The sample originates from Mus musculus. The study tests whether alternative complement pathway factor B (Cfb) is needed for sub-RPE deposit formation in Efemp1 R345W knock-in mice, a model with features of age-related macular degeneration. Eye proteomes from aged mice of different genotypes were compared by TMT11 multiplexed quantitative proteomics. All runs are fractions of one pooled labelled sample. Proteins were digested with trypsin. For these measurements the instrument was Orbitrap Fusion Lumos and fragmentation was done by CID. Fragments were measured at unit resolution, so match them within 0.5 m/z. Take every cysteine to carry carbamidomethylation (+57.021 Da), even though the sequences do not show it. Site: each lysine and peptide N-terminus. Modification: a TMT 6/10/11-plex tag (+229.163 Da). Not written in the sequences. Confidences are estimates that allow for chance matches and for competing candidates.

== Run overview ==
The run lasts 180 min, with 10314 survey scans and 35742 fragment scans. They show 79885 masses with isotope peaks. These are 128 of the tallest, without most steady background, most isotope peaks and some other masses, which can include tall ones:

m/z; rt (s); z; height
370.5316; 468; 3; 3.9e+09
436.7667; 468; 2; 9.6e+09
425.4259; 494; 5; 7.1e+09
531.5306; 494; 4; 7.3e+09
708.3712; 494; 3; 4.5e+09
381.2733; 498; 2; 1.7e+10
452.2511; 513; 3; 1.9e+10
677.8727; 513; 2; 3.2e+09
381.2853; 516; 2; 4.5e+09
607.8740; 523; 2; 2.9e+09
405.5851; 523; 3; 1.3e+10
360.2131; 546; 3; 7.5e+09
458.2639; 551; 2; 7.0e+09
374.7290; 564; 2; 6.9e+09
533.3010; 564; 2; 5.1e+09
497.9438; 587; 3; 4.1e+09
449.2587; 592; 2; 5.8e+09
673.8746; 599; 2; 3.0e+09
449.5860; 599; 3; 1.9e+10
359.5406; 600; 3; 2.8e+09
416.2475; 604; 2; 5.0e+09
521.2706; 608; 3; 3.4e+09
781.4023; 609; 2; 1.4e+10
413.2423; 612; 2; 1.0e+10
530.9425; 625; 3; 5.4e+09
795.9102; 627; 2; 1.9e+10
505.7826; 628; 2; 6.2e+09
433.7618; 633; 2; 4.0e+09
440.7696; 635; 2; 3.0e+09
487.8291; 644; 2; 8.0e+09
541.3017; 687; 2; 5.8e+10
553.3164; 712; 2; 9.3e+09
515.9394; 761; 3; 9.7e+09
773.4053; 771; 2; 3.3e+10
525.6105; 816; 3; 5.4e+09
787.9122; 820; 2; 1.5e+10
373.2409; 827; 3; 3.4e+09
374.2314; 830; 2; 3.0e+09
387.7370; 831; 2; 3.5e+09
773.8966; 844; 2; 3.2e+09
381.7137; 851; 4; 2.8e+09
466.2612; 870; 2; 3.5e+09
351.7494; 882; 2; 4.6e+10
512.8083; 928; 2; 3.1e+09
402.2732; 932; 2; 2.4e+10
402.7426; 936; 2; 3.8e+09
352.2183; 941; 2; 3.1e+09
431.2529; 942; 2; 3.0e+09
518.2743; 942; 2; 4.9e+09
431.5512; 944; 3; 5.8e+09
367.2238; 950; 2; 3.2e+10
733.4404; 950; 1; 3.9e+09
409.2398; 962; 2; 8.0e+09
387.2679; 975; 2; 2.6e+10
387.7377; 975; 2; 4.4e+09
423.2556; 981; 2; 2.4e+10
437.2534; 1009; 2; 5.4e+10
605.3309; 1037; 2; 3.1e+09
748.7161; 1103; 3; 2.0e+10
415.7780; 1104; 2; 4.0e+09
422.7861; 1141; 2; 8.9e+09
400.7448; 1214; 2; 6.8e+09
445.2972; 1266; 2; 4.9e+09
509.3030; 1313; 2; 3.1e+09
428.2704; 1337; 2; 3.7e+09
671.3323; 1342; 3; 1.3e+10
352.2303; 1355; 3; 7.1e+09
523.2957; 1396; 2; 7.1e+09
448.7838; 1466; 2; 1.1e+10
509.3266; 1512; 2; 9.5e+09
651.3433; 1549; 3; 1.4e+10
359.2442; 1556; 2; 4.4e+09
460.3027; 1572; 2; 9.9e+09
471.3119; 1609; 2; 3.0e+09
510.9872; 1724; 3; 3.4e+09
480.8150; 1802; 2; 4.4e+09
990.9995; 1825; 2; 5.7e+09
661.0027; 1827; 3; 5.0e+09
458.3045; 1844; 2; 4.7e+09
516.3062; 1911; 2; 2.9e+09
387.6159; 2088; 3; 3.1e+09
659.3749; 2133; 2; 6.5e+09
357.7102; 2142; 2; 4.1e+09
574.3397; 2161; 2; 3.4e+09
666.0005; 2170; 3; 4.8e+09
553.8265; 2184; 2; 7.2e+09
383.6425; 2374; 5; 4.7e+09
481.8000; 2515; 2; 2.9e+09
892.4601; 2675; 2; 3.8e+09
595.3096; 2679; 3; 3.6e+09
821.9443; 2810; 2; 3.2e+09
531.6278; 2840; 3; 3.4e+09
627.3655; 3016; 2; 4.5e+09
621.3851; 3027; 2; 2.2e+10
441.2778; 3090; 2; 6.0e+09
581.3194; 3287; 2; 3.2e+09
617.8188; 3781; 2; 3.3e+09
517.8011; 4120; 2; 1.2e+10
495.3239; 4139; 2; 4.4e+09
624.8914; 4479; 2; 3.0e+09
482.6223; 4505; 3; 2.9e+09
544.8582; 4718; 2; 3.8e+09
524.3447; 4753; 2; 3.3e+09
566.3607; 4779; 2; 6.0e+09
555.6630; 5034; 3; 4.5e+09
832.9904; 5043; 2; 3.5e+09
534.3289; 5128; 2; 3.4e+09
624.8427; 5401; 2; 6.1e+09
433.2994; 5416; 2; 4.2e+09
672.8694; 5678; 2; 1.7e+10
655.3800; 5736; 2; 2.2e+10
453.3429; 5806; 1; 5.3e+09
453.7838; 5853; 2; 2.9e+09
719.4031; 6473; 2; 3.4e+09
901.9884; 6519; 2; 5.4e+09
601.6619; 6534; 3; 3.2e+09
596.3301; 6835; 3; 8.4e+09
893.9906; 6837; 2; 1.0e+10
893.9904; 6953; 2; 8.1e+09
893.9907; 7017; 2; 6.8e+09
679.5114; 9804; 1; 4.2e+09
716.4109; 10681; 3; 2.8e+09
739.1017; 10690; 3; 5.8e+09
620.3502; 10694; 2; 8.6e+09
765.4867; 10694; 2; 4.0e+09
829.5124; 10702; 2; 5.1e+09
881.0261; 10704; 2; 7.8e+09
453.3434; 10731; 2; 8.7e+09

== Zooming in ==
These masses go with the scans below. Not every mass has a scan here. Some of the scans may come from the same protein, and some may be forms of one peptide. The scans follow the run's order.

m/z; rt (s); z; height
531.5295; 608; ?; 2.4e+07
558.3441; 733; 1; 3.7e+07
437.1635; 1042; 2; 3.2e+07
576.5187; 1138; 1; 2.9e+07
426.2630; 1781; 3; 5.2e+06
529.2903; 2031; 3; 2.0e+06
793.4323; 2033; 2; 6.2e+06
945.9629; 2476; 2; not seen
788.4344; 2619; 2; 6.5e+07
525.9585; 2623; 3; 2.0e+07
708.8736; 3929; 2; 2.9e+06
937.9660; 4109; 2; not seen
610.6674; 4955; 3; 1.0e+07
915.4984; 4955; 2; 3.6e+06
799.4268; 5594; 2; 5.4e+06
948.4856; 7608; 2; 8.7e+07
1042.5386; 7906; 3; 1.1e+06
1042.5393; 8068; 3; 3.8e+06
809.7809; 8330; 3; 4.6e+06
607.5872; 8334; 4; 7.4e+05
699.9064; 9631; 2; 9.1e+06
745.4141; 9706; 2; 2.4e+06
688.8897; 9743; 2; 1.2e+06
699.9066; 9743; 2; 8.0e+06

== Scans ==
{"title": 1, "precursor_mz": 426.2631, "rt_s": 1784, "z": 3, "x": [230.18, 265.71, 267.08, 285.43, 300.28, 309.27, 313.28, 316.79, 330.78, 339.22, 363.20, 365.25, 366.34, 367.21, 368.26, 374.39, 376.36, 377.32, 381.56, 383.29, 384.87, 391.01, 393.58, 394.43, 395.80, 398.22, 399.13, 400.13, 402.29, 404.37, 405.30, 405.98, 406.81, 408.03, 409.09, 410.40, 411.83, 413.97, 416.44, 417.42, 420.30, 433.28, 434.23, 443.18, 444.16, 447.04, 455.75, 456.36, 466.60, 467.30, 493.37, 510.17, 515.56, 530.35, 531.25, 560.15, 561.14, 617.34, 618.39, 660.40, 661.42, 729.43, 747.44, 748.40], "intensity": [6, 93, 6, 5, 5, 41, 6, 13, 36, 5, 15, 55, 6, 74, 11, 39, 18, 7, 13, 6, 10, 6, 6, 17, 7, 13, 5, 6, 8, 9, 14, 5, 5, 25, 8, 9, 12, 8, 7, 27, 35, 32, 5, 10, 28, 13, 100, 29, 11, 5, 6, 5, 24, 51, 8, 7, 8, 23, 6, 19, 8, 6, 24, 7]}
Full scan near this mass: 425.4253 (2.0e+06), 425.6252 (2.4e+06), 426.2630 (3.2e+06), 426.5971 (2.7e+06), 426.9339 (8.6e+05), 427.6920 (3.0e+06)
What each peak is:
m/z 376.36: y1 +K
m/z 433.28: y2 +G
m/z 530.35: y3 +P
m/z 265.71: y3^2
m/z 617.34: y4 +S
m/z 309.27: y4^2
m/z 455.75: y7^2 +PPV
m/z 367.21: b1 +H
m/z 660.40: b4 +PPV
m/z 330.78: b4^2
m/z 747.44: b5 +S
m/z 374.39: b5^2
m/z 729.43: b5-18
m/z 365.25: b5-18^2
m/z 339.22: a1
m/z 420.30: precursor-18^3
m/z 368.26: b1 isotope
m/z 434.23: y2 isotope
m/z 531.25: y3 isotope
m/z 618.39: y4 isotope
m/z 661.42: b4 isotope
m/z 748.40: b5 isotope
Proposed sequence: HPPVSPGK, 99%
Source protein: Ankyrin-2 (Ank2, Q8C8R3)

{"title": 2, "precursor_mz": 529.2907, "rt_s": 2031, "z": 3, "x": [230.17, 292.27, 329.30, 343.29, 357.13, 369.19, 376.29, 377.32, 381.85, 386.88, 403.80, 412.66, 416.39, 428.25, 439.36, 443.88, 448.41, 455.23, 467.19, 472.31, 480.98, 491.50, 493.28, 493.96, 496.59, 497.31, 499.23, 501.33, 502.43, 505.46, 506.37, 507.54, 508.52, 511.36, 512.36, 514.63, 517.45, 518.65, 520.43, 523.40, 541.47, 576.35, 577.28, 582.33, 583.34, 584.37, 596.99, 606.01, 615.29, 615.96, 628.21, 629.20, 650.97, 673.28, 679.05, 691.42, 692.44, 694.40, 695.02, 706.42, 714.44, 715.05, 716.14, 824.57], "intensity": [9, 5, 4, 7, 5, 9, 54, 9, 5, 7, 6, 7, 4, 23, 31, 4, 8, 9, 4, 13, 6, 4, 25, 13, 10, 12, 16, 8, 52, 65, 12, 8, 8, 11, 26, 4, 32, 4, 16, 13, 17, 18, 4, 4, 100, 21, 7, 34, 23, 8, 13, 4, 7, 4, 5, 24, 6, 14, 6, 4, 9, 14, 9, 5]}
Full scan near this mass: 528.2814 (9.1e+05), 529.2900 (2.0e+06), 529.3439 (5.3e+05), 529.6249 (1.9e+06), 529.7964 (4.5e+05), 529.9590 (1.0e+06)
What each peak is:
m/z 376.29: y1 +K
m/z 505.46: y2 +E
m/z 576.35: y3 +A
m/z 691.42: y4 +D
m/z 502.43: y8^2
m/z 455.23: b3 +GPA
m/z 583.34: b4 +Q
m/z 369.19: b6^2 +PG
m/z 824.57: b7 +S
m/z 448.41: b8^2 +A
m/z 541.47: b10^2 +DA
m/z 606.01: b11^2 +E
m/z 493.28: y8-18^2
m/z 439.36: b8-18^2
m/z 523.40: precursor-18^3
m/z 377.32: y1 isotope
m/z 506.37: y2 isotope
m/z 577.28: y3 isotope
m/z 584.37: b4 isotope
m/z 692.44: y4 isotope
Proposed sequence: GPAQPGSADAEK, 99%
Source protein: Breakpoint cluster region protein (Bcr, Q6PAJ1)

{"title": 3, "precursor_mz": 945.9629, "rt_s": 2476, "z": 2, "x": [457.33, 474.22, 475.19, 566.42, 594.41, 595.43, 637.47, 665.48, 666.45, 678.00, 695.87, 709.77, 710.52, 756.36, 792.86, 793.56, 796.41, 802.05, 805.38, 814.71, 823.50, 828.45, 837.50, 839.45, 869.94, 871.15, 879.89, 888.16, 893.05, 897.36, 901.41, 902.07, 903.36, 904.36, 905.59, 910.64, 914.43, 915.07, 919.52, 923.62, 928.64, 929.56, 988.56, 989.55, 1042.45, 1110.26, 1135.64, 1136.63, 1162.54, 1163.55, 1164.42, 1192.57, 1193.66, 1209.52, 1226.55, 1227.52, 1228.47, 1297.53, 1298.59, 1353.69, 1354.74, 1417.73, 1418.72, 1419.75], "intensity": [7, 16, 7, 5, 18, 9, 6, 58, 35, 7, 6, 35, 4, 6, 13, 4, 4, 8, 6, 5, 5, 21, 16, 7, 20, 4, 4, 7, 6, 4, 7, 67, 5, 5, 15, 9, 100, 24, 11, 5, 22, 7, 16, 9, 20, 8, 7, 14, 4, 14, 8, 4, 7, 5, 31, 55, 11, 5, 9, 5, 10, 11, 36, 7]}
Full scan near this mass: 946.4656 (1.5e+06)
What each peak is:
m/z 474.22: y5
m/z 756.36: y8 +GPQ
m/z 903.36: y9 +M(ox)
m/z 1226.55: y12 +PPE
m/z 1297.53: y13 +A
m/z 457.33: b2 +VQ
m/z 594.41: b3 +H
m/z 665.48: b4 +A
m/z 988.56: b7 +PPE
m/z 1135.64: b8 +M(ox)
m/z 1192.57: b9 +G
m/z 1417.73: b11 +PQ
m/z 1209.52: y12-17
m/z 566.42: a3
m/z 637.47: a4
m/z 475.19: y5 isotope
m/z 595.43: b3 isotope
m/z 989.55: b7 isotope
Proposed sequence: VQHAPPEM(ox)GPQPSAEA, 98%
Source protein: S-arrestin (Sag, P20443)

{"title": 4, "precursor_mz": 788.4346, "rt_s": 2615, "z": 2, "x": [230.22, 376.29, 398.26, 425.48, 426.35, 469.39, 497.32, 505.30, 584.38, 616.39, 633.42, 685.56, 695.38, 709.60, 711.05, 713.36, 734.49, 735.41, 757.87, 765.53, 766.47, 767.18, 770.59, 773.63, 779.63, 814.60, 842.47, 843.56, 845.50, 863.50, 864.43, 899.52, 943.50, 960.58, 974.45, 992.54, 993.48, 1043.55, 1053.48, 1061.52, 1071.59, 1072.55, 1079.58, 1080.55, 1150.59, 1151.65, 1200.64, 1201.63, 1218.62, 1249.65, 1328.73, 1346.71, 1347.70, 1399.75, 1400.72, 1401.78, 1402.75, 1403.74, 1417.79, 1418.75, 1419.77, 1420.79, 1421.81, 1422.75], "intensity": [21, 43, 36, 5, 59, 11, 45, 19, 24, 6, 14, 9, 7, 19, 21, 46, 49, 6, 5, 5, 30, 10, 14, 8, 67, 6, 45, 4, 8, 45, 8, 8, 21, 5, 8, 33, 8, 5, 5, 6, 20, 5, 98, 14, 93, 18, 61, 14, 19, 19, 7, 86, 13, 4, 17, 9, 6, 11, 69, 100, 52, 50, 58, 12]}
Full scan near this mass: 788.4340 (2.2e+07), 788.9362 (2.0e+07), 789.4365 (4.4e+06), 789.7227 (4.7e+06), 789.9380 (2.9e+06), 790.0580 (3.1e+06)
What each peak is:
m/z 376.29: y1 +K
m/z 505.30: y2 +E
m/z 633.42: y3 +Q
m/z 734.49: y4 +T
m/z 863.50: y5 +E
m/z 992.54: y6 +E
m/z 1079.58: y7 +S
m/z 1150.59: y8 +A
m/z 1249.65: y9 +V
m/z 426.35: b2 +PV
m/z 497.32: b3 +A
m/z 584.38: b4 +S
m/z 713.36: b5 +E
m/z 842.47: b6 +E
m/z 943.50: b7 +T
m/z 1071.59: b8 +Q
m/z 1200.64: b9 +E
m/z 845.50: y5-18
m/z 974.45: y6-18
m/z 1061.52: y7-18
m/z 695.38: b5-18
m/z 1053.48: b8-18
m/z 398.26: a2
m/z 469.39: a3
m/z 814.60: a6
m/z 1043.55: a8
m/z 779.63: precursor-18^2
m/z 735.41: y4 isotope
m/z 843.56: b6 isotope
m/z 864.43: y5 isotope
m/z 993.48: y6 isotope
m/z 1072.55: b8 isotope
m/z 1080.55: y7 isotope
m/z 1151.65: y8 isotope
m/z 1201.63: b9 isotope
Proposed sequence: PVASEETQEK, 99%
Source protein: S-arrestin (Sag, P20443)

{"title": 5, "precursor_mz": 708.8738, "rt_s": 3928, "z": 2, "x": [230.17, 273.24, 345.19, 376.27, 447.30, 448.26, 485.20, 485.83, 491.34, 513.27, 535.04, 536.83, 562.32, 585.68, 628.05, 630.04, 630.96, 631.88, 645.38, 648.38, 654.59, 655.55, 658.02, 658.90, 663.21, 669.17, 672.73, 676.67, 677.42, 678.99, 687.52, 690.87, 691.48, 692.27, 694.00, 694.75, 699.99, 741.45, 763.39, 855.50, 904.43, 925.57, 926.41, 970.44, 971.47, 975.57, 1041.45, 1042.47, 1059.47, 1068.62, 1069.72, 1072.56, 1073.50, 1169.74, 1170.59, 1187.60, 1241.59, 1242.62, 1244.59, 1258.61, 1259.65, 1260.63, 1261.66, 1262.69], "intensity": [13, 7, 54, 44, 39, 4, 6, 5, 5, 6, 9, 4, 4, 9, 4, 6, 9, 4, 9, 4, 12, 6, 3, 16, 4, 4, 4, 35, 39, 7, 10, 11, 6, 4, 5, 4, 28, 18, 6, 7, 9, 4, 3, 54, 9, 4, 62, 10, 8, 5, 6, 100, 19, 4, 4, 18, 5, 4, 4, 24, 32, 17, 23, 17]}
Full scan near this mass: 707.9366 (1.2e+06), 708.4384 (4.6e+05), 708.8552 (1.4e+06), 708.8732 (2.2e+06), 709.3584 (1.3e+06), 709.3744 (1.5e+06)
What each peak is:
m/z 376.27: y1 +K
m/z 491.34: y2 +D
m/z 741.45: y4 +SY
m/z 904.43: y5 +Y
m/z 975.57: y6 +A
m/z 1072.56: y7 +P
m/z 536.83: y7^2
m/z 345.19: b1 +D
m/z 513.27: b3 +PA
m/z 763.39: b5 +YS
m/z 926.41: b6 +Y
m/z 1041.45: b7 +D
m/z 648.38: a4
m/z 699.99: precursor-18^2
m/z 1042.47: b7 isotope
m/z 1073.50: y7 isotope
Proposed sequence: DPAYSYDK, 99%
Source protein: Retinal-specific phospholipid-transporting ATPase ABCA4 (Abca4, O35600)

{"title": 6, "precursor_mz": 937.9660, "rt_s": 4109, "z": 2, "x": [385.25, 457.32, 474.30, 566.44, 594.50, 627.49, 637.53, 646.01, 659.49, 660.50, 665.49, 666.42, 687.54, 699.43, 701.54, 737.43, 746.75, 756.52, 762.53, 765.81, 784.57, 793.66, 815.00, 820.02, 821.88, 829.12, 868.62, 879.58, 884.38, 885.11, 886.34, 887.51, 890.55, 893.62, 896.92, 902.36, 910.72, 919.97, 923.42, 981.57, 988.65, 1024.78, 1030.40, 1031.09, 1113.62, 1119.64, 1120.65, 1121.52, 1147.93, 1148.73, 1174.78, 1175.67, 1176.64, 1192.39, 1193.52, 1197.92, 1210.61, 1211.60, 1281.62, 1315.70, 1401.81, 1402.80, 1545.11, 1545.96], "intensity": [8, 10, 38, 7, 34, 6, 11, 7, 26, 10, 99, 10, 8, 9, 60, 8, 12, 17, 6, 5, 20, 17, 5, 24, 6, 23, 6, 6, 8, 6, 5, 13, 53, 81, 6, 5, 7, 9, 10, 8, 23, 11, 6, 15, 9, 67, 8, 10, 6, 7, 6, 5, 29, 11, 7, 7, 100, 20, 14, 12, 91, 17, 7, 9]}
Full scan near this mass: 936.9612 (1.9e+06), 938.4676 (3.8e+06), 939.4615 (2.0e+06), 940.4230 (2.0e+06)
Relative to scan 3, the neutral mass is about 15.99 Da lighter. Shared peaks include that scan's b2, b3, b4, b7, y5 and y8. Shifted by that mass: scan 3's b8 to 1119.64, b9 to 1176.64, b11 to 1401.81, y9 to 887.51, y12 to 1210.61.
What each peak is:
m/z 474.30: y5
m/z 699.43: y7 +PQ
m/z 756.52: y8 +G
m/z 887.51: y9 +M
m/z 1113.62: y11 +PE
m/z 1210.61: y12 +P
m/z 1281.62: y13 +A
m/z 457.32: b2 +VQ
m/z 594.50: b3 +H
m/z 665.49: b4 +A
m/z 762.53: b5 +P
m/z 988.65: b7 +PE
m/z 1119.64: b8 +M
m/z 1176.64: b9 +G
m/z 1401.81: b11 +PQ
m/z 701.54: b11^2
m/z 793.66: b13^2 +PS
m/z 829.12: b14^2 +A
m/z 893.62: b15^2 +E
m/z 566.44: a3
m/z 637.53: a4
m/z 1148.73: a9
m/z 666.42: b4 isotope
m/z 1120.65: b8 isotope
m/z 1211.60: y12 isotope
m/z 1402.80: b11 isotope
Proposed sequence: VQHAPPEMGPQPSAEA, 99%
Source protein: S-arrestin (Sag, P20443)

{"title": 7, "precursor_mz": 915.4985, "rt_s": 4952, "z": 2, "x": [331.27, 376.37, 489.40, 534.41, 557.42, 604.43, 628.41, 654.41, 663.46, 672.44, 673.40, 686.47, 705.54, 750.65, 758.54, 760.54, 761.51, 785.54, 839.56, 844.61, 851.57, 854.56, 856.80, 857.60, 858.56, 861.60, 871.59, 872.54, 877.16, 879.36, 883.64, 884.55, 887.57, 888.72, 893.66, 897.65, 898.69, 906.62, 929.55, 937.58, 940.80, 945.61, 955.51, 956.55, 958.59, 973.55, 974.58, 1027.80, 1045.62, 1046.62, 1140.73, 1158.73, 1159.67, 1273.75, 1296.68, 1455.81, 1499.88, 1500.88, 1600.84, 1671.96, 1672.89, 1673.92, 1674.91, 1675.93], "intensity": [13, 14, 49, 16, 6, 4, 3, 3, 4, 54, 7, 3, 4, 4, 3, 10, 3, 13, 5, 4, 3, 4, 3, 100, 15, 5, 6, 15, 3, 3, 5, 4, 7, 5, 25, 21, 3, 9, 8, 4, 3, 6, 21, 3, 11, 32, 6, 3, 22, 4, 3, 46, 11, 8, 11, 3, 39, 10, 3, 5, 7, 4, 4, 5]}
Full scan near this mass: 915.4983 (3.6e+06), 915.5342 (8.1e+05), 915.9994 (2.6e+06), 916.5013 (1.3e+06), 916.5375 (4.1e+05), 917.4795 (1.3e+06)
What each peak is:
m/z 376.37: y1 +K
m/z 534.41: y3 +GT
m/z 663.46: y4 +E
m/z 760.54: y5 +P
m/z 857.60: y6 +P
m/z 958.59: y7 +T
m/z 1045.62: y8 +S
m/z 1158.73: y9 +I
m/z 1273.75: y10 +D
m/z 1499.88: y12 +PE
m/z 750.65: y12^2
m/z 331.27: b1 +T
m/z 557.42: b3 +PE
m/z 672.44: b4 +D
m/z 785.54: b5 +I
m/z 872.54: b6 +S
m/z 973.55: b7 +T
m/z 1296.68: b10 +PPE
m/z 839.56: y6-18
m/z 1140.73: y9-18
m/z 628.41: y10-18^2
m/z 654.41: b4-18
m/z 854.56: b6-18
m/z 955.51: b7-18
m/z 844.61: a6
m/z 945.61: a7
m/z 906.62: precursor-18^2
m/z 673.40: b4 isotope
m/z 761.51: y5 isotope
m/z 858.56: y6 isotope
m/z 974.58: b7 isotope
m/z 1046.62: y8 isotope
m/z 1159.67: y9 isotope
m/z 1500.88: y12 isotope
Proposed sequence: TPEDISTPPEGTK, 99%
Source protein: Ankyrin-2 (Ank2, Q8C8R3)

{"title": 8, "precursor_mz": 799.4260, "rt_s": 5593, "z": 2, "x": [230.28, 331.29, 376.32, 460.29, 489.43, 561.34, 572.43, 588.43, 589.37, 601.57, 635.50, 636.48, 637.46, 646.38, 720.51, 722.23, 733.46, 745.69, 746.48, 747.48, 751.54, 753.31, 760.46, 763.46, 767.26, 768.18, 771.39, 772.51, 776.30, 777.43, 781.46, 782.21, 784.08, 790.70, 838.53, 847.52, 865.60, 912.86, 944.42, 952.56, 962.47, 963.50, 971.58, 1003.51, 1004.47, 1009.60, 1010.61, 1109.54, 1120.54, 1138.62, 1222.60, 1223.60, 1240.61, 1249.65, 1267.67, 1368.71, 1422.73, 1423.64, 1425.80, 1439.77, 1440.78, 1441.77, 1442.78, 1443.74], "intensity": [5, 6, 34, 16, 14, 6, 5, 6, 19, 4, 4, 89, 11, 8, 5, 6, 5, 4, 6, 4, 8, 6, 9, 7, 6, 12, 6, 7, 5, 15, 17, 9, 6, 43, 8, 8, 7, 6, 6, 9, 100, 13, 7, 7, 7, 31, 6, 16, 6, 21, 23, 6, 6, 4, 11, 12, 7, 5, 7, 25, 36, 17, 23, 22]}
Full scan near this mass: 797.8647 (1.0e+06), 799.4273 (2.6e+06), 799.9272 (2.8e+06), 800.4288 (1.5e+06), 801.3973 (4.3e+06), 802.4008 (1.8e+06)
What each peak is:
m/z 376.32: y1 +K
m/z 489.43: y2 +L
m/z 636.48: y3 +F
m/z 751.54: y4 +D
m/z 838.53: y5 +S
m/z 952.56: y6 +N
m/z 1009.60: y7 +G
m/z 1138.62: y8 +E
m/z 1267.67: y9 +E
m/z 331.29: b1 +T
m/z 460.29: b2 +E
m/z 589.37: b3 +E
m/z 646.38: b4 +G
m/z 760.46: b5 +N
m/z 847.52: b6 +S
m/z 962.47: b7 +D
m/z 1109.54: b8 +F
m/z 1222.60: b9 +L
m/z 733.46: y4-18
m/z 1120.54: y8-18
m/z 1249.65: y9-18
m/z 944.42: b7-18
m/z 561.34: a3
m/z 790.70: precursor-18^2
m/z 637.46: y3 isotope
m/z 963.50: b7 isotope
m/z 1010.61: y7 isotope
m/z 1223.60: b9 isotope
Proposed sequence: TEEGNSDFLK, 99%
Source protein: Son of sevenless homolog 2 (Sos2, Q02384)

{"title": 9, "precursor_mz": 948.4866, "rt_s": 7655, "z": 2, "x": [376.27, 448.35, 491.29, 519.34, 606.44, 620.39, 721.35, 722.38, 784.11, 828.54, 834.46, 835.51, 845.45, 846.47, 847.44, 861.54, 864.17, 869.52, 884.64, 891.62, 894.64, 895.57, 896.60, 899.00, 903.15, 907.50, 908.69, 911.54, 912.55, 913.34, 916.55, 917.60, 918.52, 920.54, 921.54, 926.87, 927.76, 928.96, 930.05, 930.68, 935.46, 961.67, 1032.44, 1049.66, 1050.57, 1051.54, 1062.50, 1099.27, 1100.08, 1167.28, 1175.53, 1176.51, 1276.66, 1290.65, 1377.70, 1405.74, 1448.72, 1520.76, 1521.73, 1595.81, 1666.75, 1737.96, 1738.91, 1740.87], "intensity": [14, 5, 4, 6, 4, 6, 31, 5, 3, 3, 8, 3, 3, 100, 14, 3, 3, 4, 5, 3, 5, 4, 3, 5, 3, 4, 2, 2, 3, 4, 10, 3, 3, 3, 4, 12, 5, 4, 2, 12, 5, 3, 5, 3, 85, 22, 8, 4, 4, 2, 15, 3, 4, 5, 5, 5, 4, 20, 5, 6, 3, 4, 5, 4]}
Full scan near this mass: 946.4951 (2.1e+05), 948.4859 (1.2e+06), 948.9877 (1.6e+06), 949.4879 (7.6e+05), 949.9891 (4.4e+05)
What each peak is:
m/z 376.27: y1 +K
m/z 620.39: y3 +ED
m/z 846.47: y5 +PE
m/z 1062.50: y7 +TD
m/z 1175.53: y8 +I
m/z 1290.65: y9 +D
m/z 1448.72: y11 +AS
m/z 1595.81: y12 +F
m/z 448.35: b2 +AF
m/z 519.34: b3 +A
m/z 606.44: b4 +S
m/z 721.35: b5 +D
m/z 834.46: b6 +I
m/z 935.46: b7 +T
m/z 1050.57: b8 +D
m/z 1276.66: b10 +PE
m/z 1405.74: b11 +E
m/z 1520.76: b12 +D
m/z 828.54: y5-18
m/z 907.50: a7
m/z 722.38: b5 isotope
m/z 835.51: b6 isotope
m/z 847.44: y5 isotope
m/z 1051.54: b8 isotope
m/z 1176.51: y8 isotope
m/z 1521.73: b12 isotope
Proposed sequence: AFASDITDPEEDK, 99%
Source protein: S-arrestin (Sag, P20443)

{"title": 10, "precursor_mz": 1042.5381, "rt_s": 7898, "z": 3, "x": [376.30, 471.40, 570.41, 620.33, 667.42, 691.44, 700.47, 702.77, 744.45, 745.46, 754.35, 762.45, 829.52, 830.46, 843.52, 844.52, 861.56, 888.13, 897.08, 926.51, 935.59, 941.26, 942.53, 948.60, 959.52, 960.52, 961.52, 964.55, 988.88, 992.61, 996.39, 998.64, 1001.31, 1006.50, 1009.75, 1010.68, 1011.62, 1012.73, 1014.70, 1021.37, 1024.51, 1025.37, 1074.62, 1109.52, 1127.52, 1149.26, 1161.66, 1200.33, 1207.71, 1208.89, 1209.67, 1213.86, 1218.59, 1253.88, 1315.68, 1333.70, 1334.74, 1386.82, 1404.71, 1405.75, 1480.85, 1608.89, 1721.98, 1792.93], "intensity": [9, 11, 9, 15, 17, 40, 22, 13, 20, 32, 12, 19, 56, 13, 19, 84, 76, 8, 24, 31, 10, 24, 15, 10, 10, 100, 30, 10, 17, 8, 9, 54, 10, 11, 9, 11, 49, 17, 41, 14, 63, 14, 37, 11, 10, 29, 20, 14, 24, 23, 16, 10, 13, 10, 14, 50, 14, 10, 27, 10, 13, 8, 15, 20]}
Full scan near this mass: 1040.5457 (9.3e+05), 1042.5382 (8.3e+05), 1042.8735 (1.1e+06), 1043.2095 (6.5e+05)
What each peak is:
m/z 376.30: y1 +K
m/z 620.33: y3 +ED
m/z 691.44: y4 +A
m/z 762.45: y5 +A
m/z 960.52: y7 +PT
m/z 1074.62: y8 +N
m/z 1161.66: y9 +S
m/z 1218.59: y10 +G
m/z 1333.70: y11 +N(deam)
m/z 1404.71: y12 +A
m/z 1149.26: y21^2
m/z 1213.86: y22^2 +E
m/z 471.40: b2 +LQ
m/z 700.47: b4 +TQ
m/z 829.52: b5 +E
m/z 926.51: b6 +P
m/z 1207.71: b9 +LPA
m/z 1480.85: b12 +GSE
m/z 1608.89: b13 +Q
m/z 1721.98: b14 +L
m/z 861.56: b14^2
m/z 1792.93: b15 +A
m/z 897.08: b15^2
m/z 1253.88: b23^2
m/z 744.45: y5-18
m/z 745.46: y5-17
m/z 942.53: y7-18
m/z 1315.68: y11-18
m/z 1011.62: a7
m/z 888.13: y15^2 or b15-18^2
m/z 830.46: b5 isotope
m/z 961.52: y7 isotope
m/z 1208.89: b9 isotope
m/z 1405.75: y12 isotope
Proposed sequence: LQTQEPLPAGSEQLAN(deam)GSNPTAAEDK, 98%
Source protein: Retinal-specific phospholipid-transporting ATPase ABCA4 (Abca4, O35600)

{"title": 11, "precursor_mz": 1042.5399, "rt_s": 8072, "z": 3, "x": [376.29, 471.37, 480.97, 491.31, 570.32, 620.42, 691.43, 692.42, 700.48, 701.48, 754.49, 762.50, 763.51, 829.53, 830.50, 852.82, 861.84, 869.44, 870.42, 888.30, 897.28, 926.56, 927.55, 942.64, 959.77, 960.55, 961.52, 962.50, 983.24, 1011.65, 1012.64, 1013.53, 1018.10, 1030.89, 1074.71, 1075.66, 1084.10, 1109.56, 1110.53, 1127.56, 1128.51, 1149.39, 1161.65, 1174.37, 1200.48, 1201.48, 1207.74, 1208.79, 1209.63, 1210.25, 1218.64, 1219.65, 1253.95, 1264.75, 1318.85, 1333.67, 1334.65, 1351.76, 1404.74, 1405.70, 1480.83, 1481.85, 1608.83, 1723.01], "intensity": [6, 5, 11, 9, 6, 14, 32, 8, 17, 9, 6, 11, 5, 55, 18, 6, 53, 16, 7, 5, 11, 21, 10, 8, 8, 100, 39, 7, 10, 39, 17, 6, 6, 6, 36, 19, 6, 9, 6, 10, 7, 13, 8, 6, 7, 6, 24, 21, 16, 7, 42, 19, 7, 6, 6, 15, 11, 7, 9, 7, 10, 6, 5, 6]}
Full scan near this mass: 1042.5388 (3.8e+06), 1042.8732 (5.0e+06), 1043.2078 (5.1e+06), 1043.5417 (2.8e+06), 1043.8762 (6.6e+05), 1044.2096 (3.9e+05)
Same precursor as scan 10, but 3 min later. The peaks in common include that scan's y4, y5, y7, y9, y10, y11, y12 and y21^2.
What each peak is:
m/z 376.29: y1 +K
m/z 491.31: y2 +D
m/z 620.42: y3 +E
m/z 691.43: y4 +A
m/z 762.50: y5 +A
m/z 960.55: y7 +PT
m/z 480.97: y7^2
m/z 1161.65: y9 +SN
m/z 1218.64: y10 +G
m/z 1333.67: y11 +N(deam)
m/z 1404.74: y12 +A
m/z 1149.39: y21^2
m/z 471.37: b2 +LQ
m/z 700.48: b4 +TQ
m/z 829.53: b5 +E
m/z 926.56: b6 +P
m/z 1207.74: b9 +LPA
m/z 1264.75: b10 +G
m/z 1351.76: b11 +S
m/z 1480.83: b12 +E
m/z 1608.83: b13 +Q
m/z 861.84: b14^2 +L
m/z 897.28: b15^2 +A
m/z 983.24: b17^2 +N(deam)G
m/z 1253.95: b23^2
m/z 942.64: y7-18
m/z 1011.65: a7
m/z 1074.71: y8 or b19-18^2
m/z 692.42: y4 isotope
m/z 701.48: b4 isotope
m/z 763.51: y5 isotope
m/z 830.50: b5 isotope
m/z 927.55: b6 isotope
m/z 961.52: y7 isotope
m/z 1208.79: b9 isotope
m/z 1219.65: y10 isotope
m/z 1334.65: y11 isotope
m/z 1405.70: y12 isotope
m/z 1481.85: b12 isotope
Proposed sequence: LQTQEPLPAGSEQLAN(deam)GSNPTAAEDK, 90%; or LQTQEPLPAGSEQLANGSN(deam)PTAAEDK, 5%
The site of the modification is ambiguous.
Source protein: Retinal-specific phospholipid-transporting ATPase ABCA4 (Abca4, O35600)

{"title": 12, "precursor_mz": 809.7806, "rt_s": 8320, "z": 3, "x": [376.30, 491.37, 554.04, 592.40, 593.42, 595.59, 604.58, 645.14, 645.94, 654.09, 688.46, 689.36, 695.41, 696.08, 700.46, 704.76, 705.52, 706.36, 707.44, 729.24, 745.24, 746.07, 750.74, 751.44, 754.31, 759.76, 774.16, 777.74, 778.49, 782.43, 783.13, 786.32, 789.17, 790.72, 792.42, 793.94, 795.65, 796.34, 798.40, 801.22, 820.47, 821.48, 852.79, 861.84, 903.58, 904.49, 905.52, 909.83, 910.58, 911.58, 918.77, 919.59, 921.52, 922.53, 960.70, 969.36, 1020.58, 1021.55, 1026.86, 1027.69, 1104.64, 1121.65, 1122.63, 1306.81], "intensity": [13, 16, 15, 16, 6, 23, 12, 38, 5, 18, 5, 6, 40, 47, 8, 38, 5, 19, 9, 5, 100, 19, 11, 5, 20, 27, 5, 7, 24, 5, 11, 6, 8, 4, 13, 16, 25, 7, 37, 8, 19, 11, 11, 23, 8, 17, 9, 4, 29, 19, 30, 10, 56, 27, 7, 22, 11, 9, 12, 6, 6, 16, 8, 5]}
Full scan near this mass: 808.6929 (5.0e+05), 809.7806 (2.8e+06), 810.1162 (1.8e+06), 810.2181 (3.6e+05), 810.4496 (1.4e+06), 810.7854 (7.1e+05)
What each peak is:
m/z 376.30: y1 +K
m/z 491.37: y2 +D
m/z 592.40: y3 +T
m/z 706.36: y4 +N
m/z 820.47: y5 +N
m/z 921.52: y6 +T
m/z 1020.58: y7 +V
m/z 1121.65: y8 +T
m/z 759.76: y12^2
m/z 700.46: b4
m/z 910.58: b6 +PI
m/z 554.04: b8^2 +PV
m/z 604.58: b9^2 +T
m/z 1306.81: b10 +V
m/z 654.09: b10^2
m/z 704.76: b11^2 +T
m/z 754.31: b12^2 +V
m/z 861.84: b14^2 +TN
m/z 918.77: b15^2 +N
m/z 969.36: b16^2 +T
m/z 1026.86: b17^2 +D
m/z 688.46: y4-18
m/z 689.36: y4-17
m/z 903.58: y6-18
m/z 904.49: y6-17
m/z 1104.64: y8-17
m/z 595.59: b9-18^2
m/z 645.14: b10-18^2
m/z 695.41: b11-18^2
m/z 745.24: b12-18^2
m/z 795.65: b13-18^2
m/z 593.42: y3 isotope
m/z 707.44: y4 isotope
m/z 821.48: y5 isotope
m/z 905.52: y6-17 isotope
m/z 911.58: b6 isotope
m/z 922.53: y6 isotope
m/z 1021.55: y7 isotope
m/z 1122.63: y8 isotope
Proposed sequence: FHGEPIPVTVTVTNNTDK, 99%
Source protein: S-arrestin (Sag, P20443)

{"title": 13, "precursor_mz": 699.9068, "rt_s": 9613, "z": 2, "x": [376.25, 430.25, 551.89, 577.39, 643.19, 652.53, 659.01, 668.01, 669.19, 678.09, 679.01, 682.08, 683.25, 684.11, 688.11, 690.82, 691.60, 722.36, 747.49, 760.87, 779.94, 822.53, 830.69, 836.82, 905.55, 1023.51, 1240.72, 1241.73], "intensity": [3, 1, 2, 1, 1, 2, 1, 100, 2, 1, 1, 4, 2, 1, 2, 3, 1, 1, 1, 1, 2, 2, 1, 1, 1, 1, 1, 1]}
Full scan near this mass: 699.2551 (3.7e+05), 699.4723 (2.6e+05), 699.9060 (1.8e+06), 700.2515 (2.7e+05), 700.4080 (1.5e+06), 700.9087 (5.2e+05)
What each peak is:
m/z 376.25: y1 +K
m/z 690.82: precursor-18^2
Proposed sequence: SLM(ox)GLFEK, 55%; or SLGM(ox)IFEK, 5%
Different peptides fit this precursor.
Source protein: Rab GDP dissociation inhibitor beta (Gdi2, Q61598), if the peptide is right

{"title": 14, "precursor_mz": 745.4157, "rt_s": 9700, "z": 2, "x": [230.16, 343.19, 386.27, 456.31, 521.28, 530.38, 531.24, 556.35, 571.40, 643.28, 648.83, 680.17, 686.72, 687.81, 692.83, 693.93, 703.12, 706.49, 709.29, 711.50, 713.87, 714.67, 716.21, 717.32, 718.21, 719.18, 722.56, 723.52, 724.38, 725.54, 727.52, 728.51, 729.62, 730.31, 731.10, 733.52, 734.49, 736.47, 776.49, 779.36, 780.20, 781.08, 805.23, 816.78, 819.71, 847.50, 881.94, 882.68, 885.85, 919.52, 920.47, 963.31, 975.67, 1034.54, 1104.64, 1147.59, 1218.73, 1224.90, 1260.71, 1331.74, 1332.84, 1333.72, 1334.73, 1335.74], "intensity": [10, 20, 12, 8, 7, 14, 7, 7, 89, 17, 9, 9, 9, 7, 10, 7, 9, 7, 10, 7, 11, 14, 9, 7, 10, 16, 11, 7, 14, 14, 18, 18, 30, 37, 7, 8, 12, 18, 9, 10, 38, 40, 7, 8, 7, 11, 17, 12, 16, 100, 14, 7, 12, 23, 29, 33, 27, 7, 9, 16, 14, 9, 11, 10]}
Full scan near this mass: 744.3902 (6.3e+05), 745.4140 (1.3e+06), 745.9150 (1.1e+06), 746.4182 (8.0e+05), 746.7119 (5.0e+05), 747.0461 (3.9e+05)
What each peak is:
m/z 386.27: y3 +NPR
m/z 643.28: y5 +QE
m/z 919.52: y7 +YL
m/z 1034.54: y8 +D
m/z 1147.59: y9 +L
m/z 343.19: b1 +L
m/z 456.31: b2 +L
m/z 571.40: b3 +D
m/z 734.49: b4 +Y
m/z 847.50: b5 +L
m/z 975.67: b6 +Q
m/z 1104.64: b7 +E
m/z 1218.73: b8 +N
m/z 706.49: a4
m/z 736.47: precursor-18^2
m/z 920.47: y7 isotope
Proposed sequence: LLDYLQENPR, 99%
Source protein: B-cell lymphoma/leukemia 10 (Bcl10, Q9Z0H7)

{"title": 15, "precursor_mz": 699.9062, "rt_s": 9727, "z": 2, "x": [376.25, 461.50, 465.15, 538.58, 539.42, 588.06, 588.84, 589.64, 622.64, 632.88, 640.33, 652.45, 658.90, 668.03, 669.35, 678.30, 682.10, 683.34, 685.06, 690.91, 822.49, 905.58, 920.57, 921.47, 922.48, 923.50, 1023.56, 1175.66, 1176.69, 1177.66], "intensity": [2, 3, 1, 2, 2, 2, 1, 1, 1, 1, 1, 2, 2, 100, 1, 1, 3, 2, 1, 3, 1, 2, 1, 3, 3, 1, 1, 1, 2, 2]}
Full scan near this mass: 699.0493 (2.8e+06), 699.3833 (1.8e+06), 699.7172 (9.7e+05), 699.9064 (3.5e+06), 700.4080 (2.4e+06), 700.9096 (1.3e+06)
What each peak is:
m/z 376.25: y1 +K
m/z 690.91: precursor-18^2
Proposed sequence: SLM(ox)GLFEK, 50%
Source protein: Rab GDP dissociation inhibitor beta (Gdi2, Q61598), if the peptide is right

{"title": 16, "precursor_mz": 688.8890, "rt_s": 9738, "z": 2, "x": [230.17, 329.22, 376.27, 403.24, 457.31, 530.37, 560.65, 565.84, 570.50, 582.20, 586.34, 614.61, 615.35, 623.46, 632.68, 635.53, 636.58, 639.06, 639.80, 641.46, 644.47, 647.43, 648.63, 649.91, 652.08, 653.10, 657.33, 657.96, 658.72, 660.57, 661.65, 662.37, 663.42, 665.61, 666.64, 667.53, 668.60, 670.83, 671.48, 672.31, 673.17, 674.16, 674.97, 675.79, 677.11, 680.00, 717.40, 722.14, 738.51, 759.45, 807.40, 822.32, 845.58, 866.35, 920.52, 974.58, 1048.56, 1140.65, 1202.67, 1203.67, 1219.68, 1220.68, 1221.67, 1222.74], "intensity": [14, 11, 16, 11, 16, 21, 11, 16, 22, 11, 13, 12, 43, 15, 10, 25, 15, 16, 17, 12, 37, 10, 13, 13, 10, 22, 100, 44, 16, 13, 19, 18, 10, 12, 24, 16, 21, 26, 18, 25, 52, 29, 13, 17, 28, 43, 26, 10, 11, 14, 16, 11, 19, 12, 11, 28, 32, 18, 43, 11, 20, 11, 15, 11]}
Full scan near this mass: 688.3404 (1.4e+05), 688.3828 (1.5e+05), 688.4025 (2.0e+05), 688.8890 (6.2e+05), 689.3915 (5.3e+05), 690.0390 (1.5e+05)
What each peak is:
m/z 403.24: y3 +LDR
m/z 807.40: y6 +FQE
m/z 920.52: y7 +I
m/z 1048.56: y8 +Q
m/z 329.22: b1 +V
m/z 457.31: b2 +Q
m/z 570.50: b3 +I
m/z 717.40: b4 +F
m/z 845.58: b5 +Q
m/z 974.58: b6 +E
m/z 1202.67: b8 +LD
m/z 680.00: precursor-18^2
m/z 1203.67: b8 isotope
Proposed sequence: VQIFQELDR, 99%
Source protein: Kinesin-like protein KIF16B (Kif16b, B1AVY7)

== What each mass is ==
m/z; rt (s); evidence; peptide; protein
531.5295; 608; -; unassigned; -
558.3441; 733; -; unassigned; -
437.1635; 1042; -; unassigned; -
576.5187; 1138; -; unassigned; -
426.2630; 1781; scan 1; HPPVSPGK; Ank2
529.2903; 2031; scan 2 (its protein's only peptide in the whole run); GPAQPGSADAEK; Bcr (rests on one peptide)
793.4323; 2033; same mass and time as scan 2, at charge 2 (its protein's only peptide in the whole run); GPAQPGSADAEK; Bcr (rests on one peptide)
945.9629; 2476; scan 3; VQHAPPEM(ox)GPQPSAEA; Sag
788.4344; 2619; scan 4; PVASEETQEK; Sag
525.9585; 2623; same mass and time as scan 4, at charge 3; PVASEETQEK; Sag
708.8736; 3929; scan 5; DPAYSYDK; Abca4
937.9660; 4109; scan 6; VQHAPPEMGPQPSAEA; Sag
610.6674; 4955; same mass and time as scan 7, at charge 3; TPEDISTPPEGTK; Ank2
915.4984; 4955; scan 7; TPEDISTPPEGTK; Ank2
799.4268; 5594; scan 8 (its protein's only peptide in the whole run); TEEGNSDFLK; Sos2 (rests on one peptide)
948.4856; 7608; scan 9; AFASDITDPEEDK; Sag
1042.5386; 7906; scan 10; LQTQEPLPAGSEQLAN(deam)GSNPTAAEDK; Abca4
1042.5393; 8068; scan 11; LQTQEPLPAGSEQLAN(deam)GSNPTAAEDK (site uncertain); Abca4
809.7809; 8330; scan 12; FHGEPIPVTVTVTNNTDK; Sag
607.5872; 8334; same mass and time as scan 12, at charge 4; FHGEPIPVTVTVTNNTDK; Sag
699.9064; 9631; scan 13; SLM(ox)GLFEK (uncertain); Gdi2, if the peptide is right
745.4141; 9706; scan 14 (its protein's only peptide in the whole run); LLDYLQENPR; Bcl10 (rests on one peptide)
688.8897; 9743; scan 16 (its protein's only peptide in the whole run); VQIFQELDR; Kif16b (rests on one peptide)
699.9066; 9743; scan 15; SLM(ox)GLFEK (uncertain); Gdi2, if the peptide is right

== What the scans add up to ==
- Scans 1 and 7: 2 peptides of Ankyrin-2 (Ank2, Q8C8R3). These scans cover residues 1885-1892 and 3739-3751 of its 3898 residues.
- Scans 3, 4, 6, 9 and 12: 4 peptides of S-arrestin (Sag, P20443). These scans cover residues 152-164, 178-193, 216-233 and 259-268 of its 403 residues.
- Scans 5, 10 and 11: 2 peptides of Retinal-specific phospholipid-transporting ATPase ABCA4 (Abca4, O35600). These scans cover residues 357-364 and 2279-2304 of its 2310 residues.